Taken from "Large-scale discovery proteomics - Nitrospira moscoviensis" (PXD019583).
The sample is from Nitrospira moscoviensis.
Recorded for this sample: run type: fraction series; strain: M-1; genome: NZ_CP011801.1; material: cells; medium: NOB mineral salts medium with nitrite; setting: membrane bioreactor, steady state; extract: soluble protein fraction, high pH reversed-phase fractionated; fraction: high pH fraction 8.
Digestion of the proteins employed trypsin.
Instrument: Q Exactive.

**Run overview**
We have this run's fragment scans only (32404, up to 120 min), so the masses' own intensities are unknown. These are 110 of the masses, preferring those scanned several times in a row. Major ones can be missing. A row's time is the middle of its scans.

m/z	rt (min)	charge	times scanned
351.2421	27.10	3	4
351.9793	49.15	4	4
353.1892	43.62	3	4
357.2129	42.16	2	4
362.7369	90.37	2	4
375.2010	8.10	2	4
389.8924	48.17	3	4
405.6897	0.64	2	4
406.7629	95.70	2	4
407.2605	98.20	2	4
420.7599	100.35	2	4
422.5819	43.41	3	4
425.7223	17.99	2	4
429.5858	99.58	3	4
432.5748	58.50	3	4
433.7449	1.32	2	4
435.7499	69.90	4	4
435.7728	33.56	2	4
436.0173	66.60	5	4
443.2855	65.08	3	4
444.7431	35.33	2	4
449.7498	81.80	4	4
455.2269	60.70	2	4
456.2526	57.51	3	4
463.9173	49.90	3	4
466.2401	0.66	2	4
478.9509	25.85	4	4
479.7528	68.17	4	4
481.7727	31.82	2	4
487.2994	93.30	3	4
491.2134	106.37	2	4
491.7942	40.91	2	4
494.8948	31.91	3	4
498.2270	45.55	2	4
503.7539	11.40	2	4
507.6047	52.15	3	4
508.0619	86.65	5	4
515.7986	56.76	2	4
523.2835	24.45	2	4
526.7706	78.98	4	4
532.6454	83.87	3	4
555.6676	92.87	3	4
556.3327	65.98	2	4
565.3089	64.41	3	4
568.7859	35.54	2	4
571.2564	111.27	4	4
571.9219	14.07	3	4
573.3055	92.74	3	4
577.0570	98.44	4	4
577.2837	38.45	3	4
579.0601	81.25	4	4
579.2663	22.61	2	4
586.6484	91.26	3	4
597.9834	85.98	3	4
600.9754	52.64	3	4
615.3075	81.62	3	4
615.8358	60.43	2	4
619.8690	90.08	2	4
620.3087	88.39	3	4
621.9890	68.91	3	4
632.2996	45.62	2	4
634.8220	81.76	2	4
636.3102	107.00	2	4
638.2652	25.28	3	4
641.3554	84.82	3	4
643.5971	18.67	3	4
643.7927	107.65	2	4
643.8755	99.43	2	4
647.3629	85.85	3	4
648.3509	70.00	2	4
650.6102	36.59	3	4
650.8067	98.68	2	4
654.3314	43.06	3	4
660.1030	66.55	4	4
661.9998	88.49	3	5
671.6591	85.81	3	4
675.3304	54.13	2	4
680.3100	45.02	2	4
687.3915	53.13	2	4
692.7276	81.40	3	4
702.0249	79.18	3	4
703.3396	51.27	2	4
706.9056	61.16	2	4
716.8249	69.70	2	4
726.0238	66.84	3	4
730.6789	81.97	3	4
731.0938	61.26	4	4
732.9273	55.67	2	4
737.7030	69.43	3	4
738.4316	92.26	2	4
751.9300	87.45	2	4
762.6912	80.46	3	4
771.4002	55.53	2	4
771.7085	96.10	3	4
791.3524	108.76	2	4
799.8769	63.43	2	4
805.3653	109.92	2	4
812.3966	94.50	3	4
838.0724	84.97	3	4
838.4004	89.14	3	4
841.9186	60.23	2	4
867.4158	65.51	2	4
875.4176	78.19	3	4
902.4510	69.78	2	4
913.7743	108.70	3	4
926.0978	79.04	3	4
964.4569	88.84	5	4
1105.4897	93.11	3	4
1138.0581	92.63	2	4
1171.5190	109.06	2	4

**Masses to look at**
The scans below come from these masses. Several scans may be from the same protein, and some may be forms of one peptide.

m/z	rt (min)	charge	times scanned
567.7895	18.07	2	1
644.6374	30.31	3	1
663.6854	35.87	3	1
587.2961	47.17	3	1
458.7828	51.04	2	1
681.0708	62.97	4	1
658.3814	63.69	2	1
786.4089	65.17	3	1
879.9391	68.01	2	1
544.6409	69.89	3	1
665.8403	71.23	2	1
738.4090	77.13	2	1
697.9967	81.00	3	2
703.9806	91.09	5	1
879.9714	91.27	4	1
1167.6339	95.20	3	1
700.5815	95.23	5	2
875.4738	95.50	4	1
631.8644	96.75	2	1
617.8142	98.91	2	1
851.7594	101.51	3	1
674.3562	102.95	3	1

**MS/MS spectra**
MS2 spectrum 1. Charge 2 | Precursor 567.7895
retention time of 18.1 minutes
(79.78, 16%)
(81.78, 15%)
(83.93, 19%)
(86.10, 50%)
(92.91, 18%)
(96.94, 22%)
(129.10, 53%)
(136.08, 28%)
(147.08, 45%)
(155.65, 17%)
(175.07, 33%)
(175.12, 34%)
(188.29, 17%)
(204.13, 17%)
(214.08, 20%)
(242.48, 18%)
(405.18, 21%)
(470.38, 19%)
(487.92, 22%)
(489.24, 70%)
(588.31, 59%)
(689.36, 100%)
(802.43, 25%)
Proposed sequence: SSGTLTVGQER
ID confidence: very strong
Protein: AttH domain-containing protein (NITMOv2_0465, A0A0K2G7H1)
Peak assignments: Imm-L/I (86.10), a2 (147.08), b2 (175.07), y1 (175.12), b3-H2O (214.08), y4 (489.24), y5 (588.31), y6 (689.36), y7 (802.43)

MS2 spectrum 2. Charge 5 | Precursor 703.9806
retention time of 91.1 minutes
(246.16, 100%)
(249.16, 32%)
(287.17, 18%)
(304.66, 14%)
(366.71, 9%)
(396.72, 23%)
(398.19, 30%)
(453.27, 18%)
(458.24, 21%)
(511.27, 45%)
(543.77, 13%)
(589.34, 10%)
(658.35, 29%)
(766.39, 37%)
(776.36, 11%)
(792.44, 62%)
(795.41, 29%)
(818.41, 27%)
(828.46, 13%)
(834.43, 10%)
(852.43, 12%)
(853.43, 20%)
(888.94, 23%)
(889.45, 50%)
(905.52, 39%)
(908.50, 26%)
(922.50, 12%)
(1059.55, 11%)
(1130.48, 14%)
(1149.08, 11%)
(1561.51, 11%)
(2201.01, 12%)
Proposed sequence: M(ox)HLIPLALLVTPNVHEAQQLSGVEIHSLPDAR via the M+1 peak
ID confidence: strong
Protein: hydroxymethylpyrimidine kinase (thiD, A0A0K2G988)
Peak assignments: y2 (246.16), b5(2+) (304.66), b7(2+) (396.72), b3 (398.19), b8(2+) (453.27), y4 (458.24), b4 (511.27), y6 (658.35), y21(3+) (766.39), b7 (792.44), y7 (795.41), y16-NH3(2+) (852.43), b8 (905.52), y8 (908.50), y21(2+) (1149.08)

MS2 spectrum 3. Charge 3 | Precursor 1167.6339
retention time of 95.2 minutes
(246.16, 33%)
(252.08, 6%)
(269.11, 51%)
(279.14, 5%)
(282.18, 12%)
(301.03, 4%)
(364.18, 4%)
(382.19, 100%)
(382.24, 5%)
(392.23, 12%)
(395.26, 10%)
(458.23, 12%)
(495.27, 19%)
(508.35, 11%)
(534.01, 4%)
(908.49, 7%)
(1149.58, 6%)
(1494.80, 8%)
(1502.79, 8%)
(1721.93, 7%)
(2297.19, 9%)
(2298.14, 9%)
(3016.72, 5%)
Proposed sequence: MHLIPLALLVTPNVHEAQQLSGVEIHSLPDAR via the M+2 peak
ID confidence: weak
Other possibilities: MHLIPLALLVTPN(deam)VHEAQQLSGVEIHSLPDAR via the M+1 peak (very weak)
Deamidation and a 13C precursor both add about 1 Da.
Protein: hydroxymethylpyrimidine kinase (thiD, A0A0K2G988), if the peptide is right
Peak assignments (first sequence): y2 (246.16), b2 (269.11), int. PLA (282.18), b3-H2O (364.18), b3 (382.19), int. IPLA (395.26), y4 (458.23), b4 (495.27), int. PLALL (508.35), y8 (908.49)

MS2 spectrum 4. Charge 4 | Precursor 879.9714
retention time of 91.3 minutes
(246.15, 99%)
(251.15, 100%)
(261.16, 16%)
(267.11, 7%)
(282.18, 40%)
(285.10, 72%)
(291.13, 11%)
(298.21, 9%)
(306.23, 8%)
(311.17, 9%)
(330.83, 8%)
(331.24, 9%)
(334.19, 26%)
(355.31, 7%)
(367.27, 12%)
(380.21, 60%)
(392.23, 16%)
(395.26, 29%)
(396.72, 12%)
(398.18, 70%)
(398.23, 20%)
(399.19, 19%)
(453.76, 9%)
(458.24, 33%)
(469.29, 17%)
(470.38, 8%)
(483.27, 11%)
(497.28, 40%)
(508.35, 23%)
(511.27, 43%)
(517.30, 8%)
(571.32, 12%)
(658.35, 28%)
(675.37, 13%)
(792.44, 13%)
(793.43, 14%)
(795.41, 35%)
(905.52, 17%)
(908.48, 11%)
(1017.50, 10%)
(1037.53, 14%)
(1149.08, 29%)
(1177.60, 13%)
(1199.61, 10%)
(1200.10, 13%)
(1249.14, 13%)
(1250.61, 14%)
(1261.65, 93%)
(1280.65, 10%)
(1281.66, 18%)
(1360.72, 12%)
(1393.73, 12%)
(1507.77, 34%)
Proposed sequence: M(ox)HLIPLALLVTPNVHEAQQLSGVEIHSLPDAR via the M+2 peak
ID confidence: strong
Other possibilities: M(ox)HLIPLALLVTPN(deam)VHEAQQLSGVEIHSLPDAR via the M+1 peak (very weak)
Deamidation and a 13C precursor both add about 1 Da.
Protein: hydroxymethylpyrimidine kinase (thiD, A0A0K2G988)
Peak assignments (first sequence): y2 (246.15), int. PLA (282.18), b2 (285.10), int. LAL (298.21), int. PNV (311.17), b3-CH4SO (334.19), int. IPLA (395.26), b7(2+) (396.72), b3 (398.18), y4 (458.24), a4 (483.27), b4 (511.27), y5 (571.32), y6 (658.35), b7 (792.44), y7 (795.41), b8 (905.52), y8 (908.48), y9 (1037.53), y21(2+) (1149.08), y22(2+) (1199.61), y23(2+) (1249.14), y12 (1280.65), y12 iso1 (1281.66), b25(2+) (1360.72), y13 (1393.73)

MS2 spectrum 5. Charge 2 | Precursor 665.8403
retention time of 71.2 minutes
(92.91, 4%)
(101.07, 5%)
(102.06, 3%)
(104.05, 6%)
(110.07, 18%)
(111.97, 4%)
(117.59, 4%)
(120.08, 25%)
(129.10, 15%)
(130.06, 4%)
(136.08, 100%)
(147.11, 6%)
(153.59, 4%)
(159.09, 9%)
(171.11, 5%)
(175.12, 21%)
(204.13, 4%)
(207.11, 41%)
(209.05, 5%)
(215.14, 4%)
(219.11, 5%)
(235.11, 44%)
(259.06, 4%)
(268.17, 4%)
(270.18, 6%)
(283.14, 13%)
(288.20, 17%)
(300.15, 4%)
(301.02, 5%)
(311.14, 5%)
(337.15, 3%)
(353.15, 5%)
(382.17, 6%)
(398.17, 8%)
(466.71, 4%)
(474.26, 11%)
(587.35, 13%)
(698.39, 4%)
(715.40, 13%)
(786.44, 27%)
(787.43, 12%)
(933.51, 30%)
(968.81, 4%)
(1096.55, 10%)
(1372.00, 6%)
Proposed sequence: YAYFAQIGELR
ID confidence: very strong
Protein: Putative Pytoene desaturase (NITMOv2_1425, A0A0K2GB88)
Peak assignments: Imm-Q (101.07), Imm-E (102.06), Imm-F (120.08), Imm-Y (136.08), int. IG (171.11), y1 (175.12), a2 (207.11), int. FA (219.11), b2 (235.11), int. YF-CO (283.14), y2 (288.20), int. IGE (300.15), int. YF (311.14), int. AYF (382.17), b3 (398.17), y4 (474.26), y5 (587.35), y6-NH3 (698.39), y6 (715.40), y7 (786.44), y8 (933.51)

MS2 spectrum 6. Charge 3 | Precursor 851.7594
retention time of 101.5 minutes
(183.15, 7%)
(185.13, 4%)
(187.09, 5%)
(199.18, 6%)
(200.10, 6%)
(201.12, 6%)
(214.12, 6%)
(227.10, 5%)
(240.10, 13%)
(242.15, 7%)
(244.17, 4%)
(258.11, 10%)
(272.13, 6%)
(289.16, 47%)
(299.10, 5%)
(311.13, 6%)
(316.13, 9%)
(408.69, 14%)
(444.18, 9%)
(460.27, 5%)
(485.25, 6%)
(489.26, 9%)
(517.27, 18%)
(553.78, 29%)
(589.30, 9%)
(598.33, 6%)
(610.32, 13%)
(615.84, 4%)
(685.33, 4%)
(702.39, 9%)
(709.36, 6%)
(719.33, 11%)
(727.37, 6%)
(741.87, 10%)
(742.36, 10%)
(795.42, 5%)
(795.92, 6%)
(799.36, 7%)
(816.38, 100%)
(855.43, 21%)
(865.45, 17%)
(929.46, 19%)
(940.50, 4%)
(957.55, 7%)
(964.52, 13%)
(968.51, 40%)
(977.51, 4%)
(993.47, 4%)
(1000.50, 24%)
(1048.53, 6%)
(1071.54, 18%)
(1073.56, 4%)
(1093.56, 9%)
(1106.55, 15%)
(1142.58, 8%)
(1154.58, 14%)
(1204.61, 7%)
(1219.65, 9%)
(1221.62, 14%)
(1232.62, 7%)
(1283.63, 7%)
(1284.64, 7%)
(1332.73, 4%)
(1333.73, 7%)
Proposed sequence: LFSHLEQIWEQAAALPSDLDNR
ID confidence: very strong
Protein: Putative Pytoene desaturase (NITMOv2_1425, A0A0K2GB88)
Peak assignments: int. AL (185.13), int. QA (200.10), int. AAA (214.12), int. EQ-H2O (240.10), int. QI (242.15), int. EQ (258.11), y2-NH3 (272.13), y2 (289.16), int. WE (316.13), y7(2+) (408.69), int. WEQ (444.18), y4 (517.27), b5 (598.33), b6-H2O (709.36), y6 (719.33), b6 (727.37), b12(2+) (741.87), y7 (816.38), b7 (855.43), y8 (929.46), b8 (968.51), y9 (1000.50), y10 (1071.54), y11 (1142.58), b9 (1154.58), b10 (1283.63)

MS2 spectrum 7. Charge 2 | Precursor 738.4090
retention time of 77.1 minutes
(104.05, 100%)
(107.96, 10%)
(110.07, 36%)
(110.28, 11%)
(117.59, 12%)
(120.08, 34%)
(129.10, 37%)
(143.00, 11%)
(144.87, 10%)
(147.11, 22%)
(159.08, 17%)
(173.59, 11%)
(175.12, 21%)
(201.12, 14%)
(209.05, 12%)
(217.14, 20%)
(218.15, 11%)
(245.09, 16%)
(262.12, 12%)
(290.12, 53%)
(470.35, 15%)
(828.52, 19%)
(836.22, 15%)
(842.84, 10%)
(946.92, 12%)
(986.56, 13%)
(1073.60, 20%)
Proposed sequence: TGMLSSAAVVELVAK
ID confidence: strong
Protein: hydroxymethylpyrimidine kinase (thiD, A0A0K2G988)
Peak assignments: Imm-M (104.05), y1-H2O (129.10), y1 (147.11), b2 (159.08), y2-NH3 (201.12), y2 (218.15), a3 (262.12), b3 (290.12), y8 (828.52), y11 (1073.60)

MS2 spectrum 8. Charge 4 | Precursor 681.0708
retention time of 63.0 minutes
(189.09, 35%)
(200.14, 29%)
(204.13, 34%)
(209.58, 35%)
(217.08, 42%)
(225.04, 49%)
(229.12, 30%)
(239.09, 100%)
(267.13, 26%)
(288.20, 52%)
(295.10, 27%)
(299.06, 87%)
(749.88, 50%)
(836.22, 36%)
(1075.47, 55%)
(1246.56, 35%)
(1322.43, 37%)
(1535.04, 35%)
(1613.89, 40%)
Proposed sequence: no peptide assigned

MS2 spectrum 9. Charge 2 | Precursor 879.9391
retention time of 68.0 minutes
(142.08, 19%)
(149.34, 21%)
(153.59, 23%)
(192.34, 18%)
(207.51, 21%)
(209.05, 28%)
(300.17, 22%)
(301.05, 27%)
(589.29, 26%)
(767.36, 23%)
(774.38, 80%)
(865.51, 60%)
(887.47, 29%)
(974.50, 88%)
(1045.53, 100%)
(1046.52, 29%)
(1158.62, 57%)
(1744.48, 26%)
Proposed sequence: VADEWLASIGQSQQAR
ID confidence: strong
Protein: Putative Pytoene desaturase (NITMOv2_1425, A0A0K2GB88)
Peak assignments: int. WL (300.17), y5 (589.29), b7-H2O (767.36), y7 (774.38), y8 (887.47), y9 (974.50), y10 (1045.53), y11 (1158.62)

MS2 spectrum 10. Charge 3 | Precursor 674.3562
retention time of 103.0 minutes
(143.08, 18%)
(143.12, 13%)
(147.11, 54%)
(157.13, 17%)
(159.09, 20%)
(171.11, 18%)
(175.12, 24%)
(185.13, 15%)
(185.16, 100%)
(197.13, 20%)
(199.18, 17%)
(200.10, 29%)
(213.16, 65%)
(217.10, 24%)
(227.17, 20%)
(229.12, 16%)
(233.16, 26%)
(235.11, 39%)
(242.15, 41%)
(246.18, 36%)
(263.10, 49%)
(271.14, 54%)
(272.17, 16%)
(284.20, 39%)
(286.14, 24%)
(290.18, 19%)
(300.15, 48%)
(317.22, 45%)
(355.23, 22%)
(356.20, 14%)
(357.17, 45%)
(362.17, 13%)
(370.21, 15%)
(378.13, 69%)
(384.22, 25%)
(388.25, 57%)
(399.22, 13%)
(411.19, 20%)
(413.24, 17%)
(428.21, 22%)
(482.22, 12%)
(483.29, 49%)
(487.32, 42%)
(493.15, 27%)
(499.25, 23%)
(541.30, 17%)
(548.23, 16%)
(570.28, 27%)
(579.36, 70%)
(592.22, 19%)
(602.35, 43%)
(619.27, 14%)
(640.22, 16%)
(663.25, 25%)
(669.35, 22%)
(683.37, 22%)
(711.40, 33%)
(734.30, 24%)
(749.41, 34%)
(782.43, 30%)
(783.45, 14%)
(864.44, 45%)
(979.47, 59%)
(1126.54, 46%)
Proposed sequence: IVAAQIDAIFDDFDVAAVK
ID confidence: very strong
Protein: hydroxymethylpyrimidine kinase (thiD, A0A0K2G988)
Peak assignments: int. AA (143.08), int. VA-CO (143.12), y1 (147.11), int. AI-CO (157.13), int. VA (171.11), int. AI (185.13), a2 (185.16), int. AQ (200.10), b2 (213.16), int. ID (229.12), int. FD-CO (235.11), int. QI (242.15), y2 (246.18), int. FD (263.10), int. AAQ (271.14), b3 (284.20), int. DVA (286.14), int. IDA (300.15), y3 (317.22), b4 (355.23), int. QID (357.17), int. FDV (362.17), int. VAAQ (370.21), int. FDD (378.13), int. AAQI (384.22), y4 (388.25), int. IDAI (413.24), int. AQID (428.21), b5 (483.29), y5 (487.32), int. DDFD (493.15), y6 (602.35), b7 (711.40), y7 (749.41), b8 (782.43), y8 (864.44), y9 (979.47), y10 (1126.54)

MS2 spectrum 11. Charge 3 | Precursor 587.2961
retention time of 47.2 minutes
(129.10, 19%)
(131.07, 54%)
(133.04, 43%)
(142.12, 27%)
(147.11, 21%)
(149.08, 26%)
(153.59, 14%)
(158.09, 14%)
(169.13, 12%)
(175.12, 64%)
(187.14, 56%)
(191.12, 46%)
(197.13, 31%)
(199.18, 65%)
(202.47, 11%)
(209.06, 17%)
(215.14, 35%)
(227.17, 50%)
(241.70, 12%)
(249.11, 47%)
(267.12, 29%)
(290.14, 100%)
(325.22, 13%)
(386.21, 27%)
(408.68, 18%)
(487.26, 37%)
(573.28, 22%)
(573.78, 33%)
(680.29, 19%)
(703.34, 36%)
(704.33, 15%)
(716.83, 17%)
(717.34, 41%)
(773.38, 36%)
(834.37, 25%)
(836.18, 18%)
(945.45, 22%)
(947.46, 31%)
Proposed sequence: LTITADASTDRLPDDR
ID confidence: strong
Protein: Putative Pytoene desaturase (NITMOv2_1425, A0A0K2GB88)
Peak assignments: y1-NH3 (158.09), y1 (175.12), a2 (187.14), b2-H2O (197.13), b2 (215.14), y2 (290.14), y6(2+) (386.21), y13(2+) (716.83), y14(2+) (773.38)

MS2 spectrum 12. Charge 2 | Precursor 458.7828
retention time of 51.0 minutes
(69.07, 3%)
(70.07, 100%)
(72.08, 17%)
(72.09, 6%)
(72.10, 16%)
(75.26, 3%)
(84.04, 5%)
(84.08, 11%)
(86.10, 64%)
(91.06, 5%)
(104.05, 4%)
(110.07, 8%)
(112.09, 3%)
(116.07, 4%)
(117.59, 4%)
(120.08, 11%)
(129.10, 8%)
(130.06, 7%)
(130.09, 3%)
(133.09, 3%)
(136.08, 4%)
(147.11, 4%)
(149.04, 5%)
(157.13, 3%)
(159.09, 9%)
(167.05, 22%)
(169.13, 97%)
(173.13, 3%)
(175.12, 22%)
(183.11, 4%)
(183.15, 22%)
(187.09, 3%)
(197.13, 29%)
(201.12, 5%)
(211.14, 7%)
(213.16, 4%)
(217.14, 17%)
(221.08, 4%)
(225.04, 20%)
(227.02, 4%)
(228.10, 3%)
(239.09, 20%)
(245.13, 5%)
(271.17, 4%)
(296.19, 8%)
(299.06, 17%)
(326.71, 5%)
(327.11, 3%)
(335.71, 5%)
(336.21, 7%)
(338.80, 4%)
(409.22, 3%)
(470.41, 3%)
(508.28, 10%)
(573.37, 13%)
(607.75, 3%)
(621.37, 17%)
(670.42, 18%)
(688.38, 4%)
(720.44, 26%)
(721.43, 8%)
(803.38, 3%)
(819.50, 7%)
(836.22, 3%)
Proposed sequence: PVVLVFSR
ID confidence: very strong
Protein: Putative Glycosyl transferase, group 1 (NITMOv2_3491, A0A0K2GG01)
Peak assignments: Imm-P (70.07), Imm-V (72.08), Imm-L/I (86.10), Imm-R-NH3 (112.09), Imm-F (120.08), a2 (169.13), y1 (175.12), b2 (197.13), int. VL (213.16), b3 (296.19), y3 (409.22), y4 (508.28), y5 (621.37), y6 (720.44), y7 (819.50)

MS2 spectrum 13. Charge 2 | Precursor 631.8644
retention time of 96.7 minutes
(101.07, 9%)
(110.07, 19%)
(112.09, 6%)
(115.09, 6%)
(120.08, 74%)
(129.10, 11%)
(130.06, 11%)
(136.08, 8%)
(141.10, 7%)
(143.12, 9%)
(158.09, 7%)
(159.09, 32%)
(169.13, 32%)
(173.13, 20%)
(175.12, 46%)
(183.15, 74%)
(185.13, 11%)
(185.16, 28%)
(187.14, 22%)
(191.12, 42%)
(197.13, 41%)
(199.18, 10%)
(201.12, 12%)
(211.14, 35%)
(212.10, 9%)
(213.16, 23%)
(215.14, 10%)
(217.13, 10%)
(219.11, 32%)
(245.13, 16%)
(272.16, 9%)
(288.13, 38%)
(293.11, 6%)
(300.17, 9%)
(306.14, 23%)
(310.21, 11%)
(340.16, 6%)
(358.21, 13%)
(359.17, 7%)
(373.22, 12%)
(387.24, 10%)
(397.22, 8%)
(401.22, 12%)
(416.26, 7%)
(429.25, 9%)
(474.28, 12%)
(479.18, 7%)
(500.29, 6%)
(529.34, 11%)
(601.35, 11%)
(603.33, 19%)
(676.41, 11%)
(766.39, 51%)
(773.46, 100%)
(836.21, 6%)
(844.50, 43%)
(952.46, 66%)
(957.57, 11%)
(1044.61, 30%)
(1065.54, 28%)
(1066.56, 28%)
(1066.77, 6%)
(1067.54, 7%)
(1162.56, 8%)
Proposed sequence: AFSIAPFLALGR
ID confidence: very strong
Protein: Putative Glycosyl transferase, group 1 (NITMOv2_3491, A0A0K2GG01)
Peak assignments: Imm-R-NH3 (112.09), Imm-F (120.08), y1-NH3 (158.09), y1 (175.12), a2 (191.12), b2 (219.11), b3-H2O (288.13), b3 (306.14), int. PFL (358.21), y7(2+) (387.24), b4-H2O (401.22), y4 (416.26), int. IAPF (429.25), y5 (529.34), y6 (676.41), y7 (773.46), y8 (844.50), y9 (957.57), y10 (1044.61)
Likely co-fragmented peptide: VPLWYELWR (2+, m/z 631.34): b2 (197.13), b3 (310.21), y3 (474.28), y5 (766.39), y6 (952.46)

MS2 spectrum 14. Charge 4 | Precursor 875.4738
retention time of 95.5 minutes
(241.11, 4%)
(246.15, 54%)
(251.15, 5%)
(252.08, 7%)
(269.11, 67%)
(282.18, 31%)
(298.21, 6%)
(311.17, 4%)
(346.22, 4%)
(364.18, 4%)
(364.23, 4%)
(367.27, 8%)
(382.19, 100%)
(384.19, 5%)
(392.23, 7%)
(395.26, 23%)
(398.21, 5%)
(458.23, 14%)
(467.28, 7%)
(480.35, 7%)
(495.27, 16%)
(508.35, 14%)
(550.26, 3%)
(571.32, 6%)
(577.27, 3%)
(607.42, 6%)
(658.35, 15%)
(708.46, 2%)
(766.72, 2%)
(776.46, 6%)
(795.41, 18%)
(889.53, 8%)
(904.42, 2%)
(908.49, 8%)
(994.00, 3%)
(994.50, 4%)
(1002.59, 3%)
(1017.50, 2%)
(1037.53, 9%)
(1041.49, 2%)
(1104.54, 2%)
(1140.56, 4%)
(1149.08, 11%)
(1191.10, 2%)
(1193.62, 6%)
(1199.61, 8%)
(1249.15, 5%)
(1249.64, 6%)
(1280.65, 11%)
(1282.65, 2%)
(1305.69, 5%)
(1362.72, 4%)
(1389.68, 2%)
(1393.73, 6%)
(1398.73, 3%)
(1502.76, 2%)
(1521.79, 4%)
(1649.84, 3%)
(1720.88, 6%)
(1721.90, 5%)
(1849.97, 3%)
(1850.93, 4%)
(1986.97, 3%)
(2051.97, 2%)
Proposed sequence: MHLIPLALLVTPNVHEAQQLSGVEIHSLPDAR
ID confidence: very strong
Protein: hydroxymethylpyrimidine kinase (thiD, A0A0K2G988)
Peak assignments: a2 (241.11), y2 (246.15), int. HL (251.15), b2 (269.11), int. PLA (282.18), int. LAL (298.21), int. PNV (311.17), b3-H2O (364.18), int. HLI (364.23), b3 (382.19), int. IPLA (395.26), y7(2+) (398.21), y4 (458.23), a4 (467.28), b4 (495.27), int. PLALL (508.35), y5 (571.32), int. PNVHE (577.27), int. PLALLV (607.42), y6 (658.35), y7 (795.41), b8 (889.53), y8 (908.49), y18(2+) (994.00), y18(2+) iso1 (994.50), y9 (1037.53), y21-NH3(2+) (1140.56), y21(2+) (1149.08), y22-NH3(2+) (1191.10), y11 (1193.62), y22(2+) (1199.61), y12 (1280.65), y24(2+) (1305.69), y13 (1393.73), y14 (1521.79), y15 (1649.84), y16 (1720.88), y18 (1986.97)

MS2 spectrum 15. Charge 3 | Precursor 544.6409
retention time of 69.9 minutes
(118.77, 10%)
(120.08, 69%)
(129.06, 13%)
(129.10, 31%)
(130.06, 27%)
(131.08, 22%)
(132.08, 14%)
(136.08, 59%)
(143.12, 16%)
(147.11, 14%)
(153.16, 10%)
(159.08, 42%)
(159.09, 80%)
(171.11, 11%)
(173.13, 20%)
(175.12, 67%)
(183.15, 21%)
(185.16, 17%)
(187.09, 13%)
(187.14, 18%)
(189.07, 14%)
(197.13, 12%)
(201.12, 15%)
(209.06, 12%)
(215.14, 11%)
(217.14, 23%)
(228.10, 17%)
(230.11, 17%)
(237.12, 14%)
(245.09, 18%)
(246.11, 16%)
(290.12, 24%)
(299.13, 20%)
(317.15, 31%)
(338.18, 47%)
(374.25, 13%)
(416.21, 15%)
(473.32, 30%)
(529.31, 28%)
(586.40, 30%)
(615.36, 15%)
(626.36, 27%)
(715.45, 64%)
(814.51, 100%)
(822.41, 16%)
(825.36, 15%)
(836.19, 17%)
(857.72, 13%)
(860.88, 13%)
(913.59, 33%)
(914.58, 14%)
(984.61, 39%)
Relative to scan 7, the neutral mass is about 156.10 Da heavier. Shared peaks include scan 7's b2 and b3. Shifted by that mass: scan 7's y2 to 374.25 (y3 here), y8 to 984.61 (y9 here).
Proposed sequence: TGMLSSAAVVELVAKR
ID confidence: very strong
Protein: hydroxymethylpyrimidine kinase (thiD, A0A0K2G988)
Peak assignments: a2 (131.08), b2 (159.08), y1 (175.12), int. SSA-H2O (228.10), int. SAA (230.11), int. SSA (246.11), b3 (290.12), int. SSAA (317.15), y3 (374.25), y4 (473.32), y5 (586.40), y12(2+) (615.36), y6 (715.45), y7 (814.51), y8 (913.59), y9 (984.61)

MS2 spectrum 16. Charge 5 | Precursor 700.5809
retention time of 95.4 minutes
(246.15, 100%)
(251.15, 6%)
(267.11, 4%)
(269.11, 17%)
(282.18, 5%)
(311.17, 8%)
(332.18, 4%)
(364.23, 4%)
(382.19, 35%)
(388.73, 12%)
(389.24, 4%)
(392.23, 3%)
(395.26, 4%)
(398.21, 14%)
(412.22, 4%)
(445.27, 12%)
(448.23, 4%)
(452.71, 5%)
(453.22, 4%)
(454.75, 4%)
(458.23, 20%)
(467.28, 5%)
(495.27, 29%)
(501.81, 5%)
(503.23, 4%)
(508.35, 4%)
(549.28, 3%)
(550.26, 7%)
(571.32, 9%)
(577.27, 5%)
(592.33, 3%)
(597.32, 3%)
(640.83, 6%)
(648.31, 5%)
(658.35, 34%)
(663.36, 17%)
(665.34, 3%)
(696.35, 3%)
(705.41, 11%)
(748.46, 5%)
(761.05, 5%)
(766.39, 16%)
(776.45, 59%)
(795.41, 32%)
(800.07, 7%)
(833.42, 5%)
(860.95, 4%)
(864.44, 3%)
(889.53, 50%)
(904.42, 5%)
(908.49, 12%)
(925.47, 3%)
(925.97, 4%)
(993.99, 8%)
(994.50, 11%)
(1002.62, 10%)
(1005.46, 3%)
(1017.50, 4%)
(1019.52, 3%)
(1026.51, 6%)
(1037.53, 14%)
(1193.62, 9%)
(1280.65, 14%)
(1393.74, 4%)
The same neutral mass as scan 14, at another charge and at about the same time. Recurring here: scan 14's y7, y7(2+), y8, y9, y11, y12, y13 and y18(2+).
Proposed sequence: MHLIPLALLVTPNVHEAQQLSGVEIHSLPDAR
ID confidence: very strong
Protein: hydroxymethylpyrimidine kinase (thiD, A0A0K2G988)
Peak assignments: y2 (246.15), int. HL (251.15), int. HE (267.11), b2 (269.11), int. PLA (282.18), int. PNV (311.17), int. HLI (364.23), b3 (382.19), b7(2+) (388.73), int. IPLA (395.26), y7(2+) (398.21), int. VTPN (412.22), b8(2+) (445.27), int. PNVH (448.23), y8(2+) (454.75), y4 (458.23), a4 (467.28), b4 (495.27), b9(2+) (501.81), int. PLALL (508.35), y5 (571.32), int. PNVHE (577.27), b5 (592.33), y11(2+) (597.32), y12(2+) (640.83), int. PNVHEA (648.31), y6 (658.35), b6 (705.41), y21(3+) (766.39), b7 (776.45), y7 (795.41), y22(3+) (800.07), y16(2+) (860.95), b8 (889.53), y8 (908.49), y17(2+) (925.47), y17(2+) iso1 (925.97), y18(2+) (993.99), y18(2+) iso1 (994.50), b9 (1002.62), y9-H2O (1019.52), y9 (1037.53), y11 (1193.62), y12 (1280.65), y13 (1393.74)

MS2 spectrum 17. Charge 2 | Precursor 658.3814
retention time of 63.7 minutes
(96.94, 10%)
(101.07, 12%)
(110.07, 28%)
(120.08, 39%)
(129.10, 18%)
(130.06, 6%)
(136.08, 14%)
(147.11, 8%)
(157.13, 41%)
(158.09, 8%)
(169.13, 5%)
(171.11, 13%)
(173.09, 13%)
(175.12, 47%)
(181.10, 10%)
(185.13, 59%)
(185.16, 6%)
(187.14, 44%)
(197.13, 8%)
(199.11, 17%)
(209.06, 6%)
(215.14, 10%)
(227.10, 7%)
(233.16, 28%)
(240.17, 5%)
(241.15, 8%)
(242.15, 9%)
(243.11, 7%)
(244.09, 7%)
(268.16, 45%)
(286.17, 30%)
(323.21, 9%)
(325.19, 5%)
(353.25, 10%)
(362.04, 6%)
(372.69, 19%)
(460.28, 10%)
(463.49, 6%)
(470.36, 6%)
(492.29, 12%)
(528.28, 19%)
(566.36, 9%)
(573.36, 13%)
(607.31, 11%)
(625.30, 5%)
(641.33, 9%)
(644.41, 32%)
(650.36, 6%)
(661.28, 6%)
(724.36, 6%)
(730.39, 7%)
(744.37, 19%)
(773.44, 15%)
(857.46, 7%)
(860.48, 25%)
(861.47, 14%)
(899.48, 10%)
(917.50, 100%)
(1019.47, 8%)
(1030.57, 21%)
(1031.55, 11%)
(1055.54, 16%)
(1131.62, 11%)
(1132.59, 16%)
Proposed sequence: LATLGSEAITALR
ID confidence: very strong
Protein: Putative Pytoene desaturase (NITMOv2_1425, A0A0K2GB88)
Peak assignments: a2 (157.13), y1-NH3 (158.09), int. LG (171.11), int. AT (173.09), y1 (175.12), b2 (185.13), int. TL-CO (187.14), int. TL-H2O (197.13), int. TL (215.14), b3-H2O (268.16), b3 (286.17), y4 (460.28), y5 (573.36), y6 (644.41), y7 (773.44), y8 (860.48), y9-H2O (899.48), y9 (917.50), y11 (1131.62)

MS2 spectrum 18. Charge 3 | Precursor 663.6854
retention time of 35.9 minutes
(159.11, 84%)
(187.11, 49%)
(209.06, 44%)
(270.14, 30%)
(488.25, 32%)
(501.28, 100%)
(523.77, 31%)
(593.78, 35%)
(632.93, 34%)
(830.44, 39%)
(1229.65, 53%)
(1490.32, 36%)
Proposed sequence: SVTVVHHGSAALSLEPGTAR
ID confidence: strong
Protein: Putative Pytoene desaturase (NITMOv2_1425, A0A0K2GB88)
Peak assignments: a2 (159.11), b2 (187.11), b3-H2O (270.14), b10(2+) (488.25), y5 (501.28), b11(2+) (523.77), y8 (830.44), y13 (1229.65)

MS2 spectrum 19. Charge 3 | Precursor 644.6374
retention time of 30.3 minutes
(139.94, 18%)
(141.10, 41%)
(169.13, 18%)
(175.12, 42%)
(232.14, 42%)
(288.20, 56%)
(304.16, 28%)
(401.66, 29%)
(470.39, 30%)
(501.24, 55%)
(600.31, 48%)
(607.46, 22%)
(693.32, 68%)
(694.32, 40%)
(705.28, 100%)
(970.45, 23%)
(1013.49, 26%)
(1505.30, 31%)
Proposed sequence: RSDGSSDPVSSGTVVGPDGR
ID confidence: strong
Protein: AttH domain-containing protein (NITMOv2_0465, A0A0K2G7H1)
Peak assignments: y1 (175.12), y2 (232.14), b8(2+) (401.66), y5 (501.24), y6 (600.31), b7 (705.28), y11-H2O (1013.49)

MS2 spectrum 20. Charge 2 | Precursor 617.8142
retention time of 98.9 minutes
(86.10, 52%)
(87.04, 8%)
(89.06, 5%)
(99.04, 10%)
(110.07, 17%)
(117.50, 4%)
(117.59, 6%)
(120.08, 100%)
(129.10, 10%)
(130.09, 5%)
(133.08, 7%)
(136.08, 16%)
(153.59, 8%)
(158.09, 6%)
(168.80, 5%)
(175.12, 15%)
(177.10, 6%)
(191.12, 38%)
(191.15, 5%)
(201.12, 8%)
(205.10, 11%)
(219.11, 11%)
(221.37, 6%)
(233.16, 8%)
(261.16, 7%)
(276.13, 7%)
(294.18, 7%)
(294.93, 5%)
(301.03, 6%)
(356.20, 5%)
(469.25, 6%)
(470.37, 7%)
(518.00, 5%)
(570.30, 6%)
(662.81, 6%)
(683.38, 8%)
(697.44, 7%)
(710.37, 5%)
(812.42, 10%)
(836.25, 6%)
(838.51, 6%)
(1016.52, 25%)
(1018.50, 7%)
Proposed sequence: AFGFELTFFR
ID confidence: very strong
Protein: AttH domain-containing protein (NITMOv2_0465, A0A0K2G7H1)
Peak assignments: Imm-L/I (86.10), Imm-F (120.08), y1-NH3 (158.09), y1 (175.12), int. FG-CO (177.10), a2 (191.12), int. FG (205.10), b2 (219.11), b3 (276.13), y3 (469.25), y4 (570.30), y5 (683.38), y6 (812.42), y8 (1016.52)

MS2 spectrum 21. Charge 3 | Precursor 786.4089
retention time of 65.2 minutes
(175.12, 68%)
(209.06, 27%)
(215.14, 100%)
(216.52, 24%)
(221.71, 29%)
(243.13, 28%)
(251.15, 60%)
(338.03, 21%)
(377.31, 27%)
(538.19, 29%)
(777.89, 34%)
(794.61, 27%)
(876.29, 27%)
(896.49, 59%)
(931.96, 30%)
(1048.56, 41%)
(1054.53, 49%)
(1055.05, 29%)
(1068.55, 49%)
Proposed sequence: unidentified

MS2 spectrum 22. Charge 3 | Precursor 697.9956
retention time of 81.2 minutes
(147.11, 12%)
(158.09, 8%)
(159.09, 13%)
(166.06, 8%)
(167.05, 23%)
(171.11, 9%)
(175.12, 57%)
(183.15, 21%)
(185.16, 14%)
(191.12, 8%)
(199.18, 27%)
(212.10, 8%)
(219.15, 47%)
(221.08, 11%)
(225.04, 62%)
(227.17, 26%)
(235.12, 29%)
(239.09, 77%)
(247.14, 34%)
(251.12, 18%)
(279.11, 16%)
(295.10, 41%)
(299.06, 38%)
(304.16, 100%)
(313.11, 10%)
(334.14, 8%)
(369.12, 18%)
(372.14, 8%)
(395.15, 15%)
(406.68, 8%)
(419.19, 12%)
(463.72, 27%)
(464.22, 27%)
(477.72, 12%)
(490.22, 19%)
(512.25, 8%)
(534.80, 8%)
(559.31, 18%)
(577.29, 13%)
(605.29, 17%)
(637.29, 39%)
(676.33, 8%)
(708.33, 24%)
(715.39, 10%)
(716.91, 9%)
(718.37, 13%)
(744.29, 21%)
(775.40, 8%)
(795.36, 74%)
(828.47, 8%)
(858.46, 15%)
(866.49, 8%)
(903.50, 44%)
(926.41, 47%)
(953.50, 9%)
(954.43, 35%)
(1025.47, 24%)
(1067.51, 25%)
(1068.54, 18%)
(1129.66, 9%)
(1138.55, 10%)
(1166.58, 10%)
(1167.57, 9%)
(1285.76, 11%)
Proposed sequence: MFAPHC(cam)PIIVMSAFADER
ID confidence: very strong
Protein: Putative Response regulator, CheY-like (NITMOv2_3990, A0A0K2GHN0)
Peak assignments: y1-NH3 (158.09), y1 (175.12), a2 (251.12), b2 (279.11), y2 (304.16), int. FAD (334.14), int. PHC(cam) (395.15), y3 (419.19), b8(2+) (477.72), y4 (490.22), int. PHC(cam)PI (605.29), y5 (637.29), y6 (708.33), int. PHC(cam)PII (718.37), b6 (744.29), y7 (795.36), y8 (926.41), b8 (954.43), y9 (1025.47), b9 (1067.51), y10 (1138.55), b10 (1166.58)

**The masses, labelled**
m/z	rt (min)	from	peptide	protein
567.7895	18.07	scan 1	SSGTLTVGQER	AttH domain-containing protein (A0A0K2G7H1)
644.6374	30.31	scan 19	RSDGSSDPVSSGTVVGPDGR	AttH domain-containing protein (A0A0K2G7H1)
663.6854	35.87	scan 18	SVTVVHHGSAALSLEPGTAR	Putative Pytoene desaturase (A0A0K2GB88)
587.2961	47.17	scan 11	LTITADASTDRLPDDR	Putative Pytoene desaturase (A0A0K2GB88)
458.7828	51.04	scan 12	PVVLVFSR	Putative Glycosyl transferase, group 1 (A0A0K2GG01)
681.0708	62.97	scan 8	not assigned	-
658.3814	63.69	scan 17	LATLGSEAITALR	Putative Pytoene desaturase (A0A0K2GB88)
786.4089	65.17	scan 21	not assigned	-
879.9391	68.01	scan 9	VADEWLASIGQSQQAR	Putative Pytoene desaturase (A0A0K2GB88)
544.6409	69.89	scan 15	TGMLSSAAVVELVAKR	thiD
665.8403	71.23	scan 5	YAYFAQIGELR	Putative Pytoene desaturase (A0A0K2GB88)
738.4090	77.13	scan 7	TGMLSSAAVVELVAK	thiD
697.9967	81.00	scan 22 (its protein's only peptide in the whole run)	MFAPHC(cam)PIIVMSAFADER	Putative Response regulator, CheY-like (A0A0K2GHN0) (rests on one peptide)
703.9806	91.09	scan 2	M(ox)HLIPLALLVTPNVHEAQQLSGVEIHSLPDAR via the M+1 peak	thiD
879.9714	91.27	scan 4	M(ox)HLIPLALLVTPNVHEAQQLSGVEIHSLPDAR via the M+2 peak	thiD
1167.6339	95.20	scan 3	MHLIPLALLVTPNVHEAQQLSGVEIHSLPDAR via the M+2 peak (uncertain)	thiD, if the peptide is right
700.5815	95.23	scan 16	MHLIPLALLVTPNVHEAQQLSGVEIHSLPDAR	thiD
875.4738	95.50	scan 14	MHLIPLALLVTPNVHEAQQLSGVEIHSLPDAR	thiD
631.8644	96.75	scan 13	AFSIAPFLALGR	Putative Glycosyl transferase, group 1 (A0A0K2GG01)
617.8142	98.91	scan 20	AFGFELTFFR	AttH domain-containing protein (A0A0K2G7H1)
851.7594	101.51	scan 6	LFSHLEQIWEQAAALPSDLDNR	Putative Pytoene desaturase (A0A0K2GB88)
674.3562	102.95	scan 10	IVAAQIDAIFDDFDVAAVK	thiD

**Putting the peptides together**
- Scans 1, 19 and 20: 3 peptides of AttH domain-containing protein (NITMOv2_0465, A0A0K2G7H1). These scans cover residues 90-99, 223-233 and 278-297 of its 394 residues.
- Scans 2, 4, 7, 10, 14, 15 and 16: 4 peptides of hydroxymethylpyrimidine kinase (thiD, A0A0K2G988). These scans cover residues 61-95 and 129-160 of its 266 residues. Scan 3 may belong here too.
- Scans 5, 6, 9, 11, 17 and 18: 6 peptides of Putative Pytoene desaturase (NITMOv2_1425, A0A0K2GB88). These scans cover residues 125-162, 282-292, 337-365 and 375-394 of its 441 residues.
- Scans 12 and 13: 2 peptides of Putative Glycosyl transferase, group 1 (NITMOv2_3491, A0A0K2GG01). These scans cover residues 2-9 and 102-113 of its 394 residues.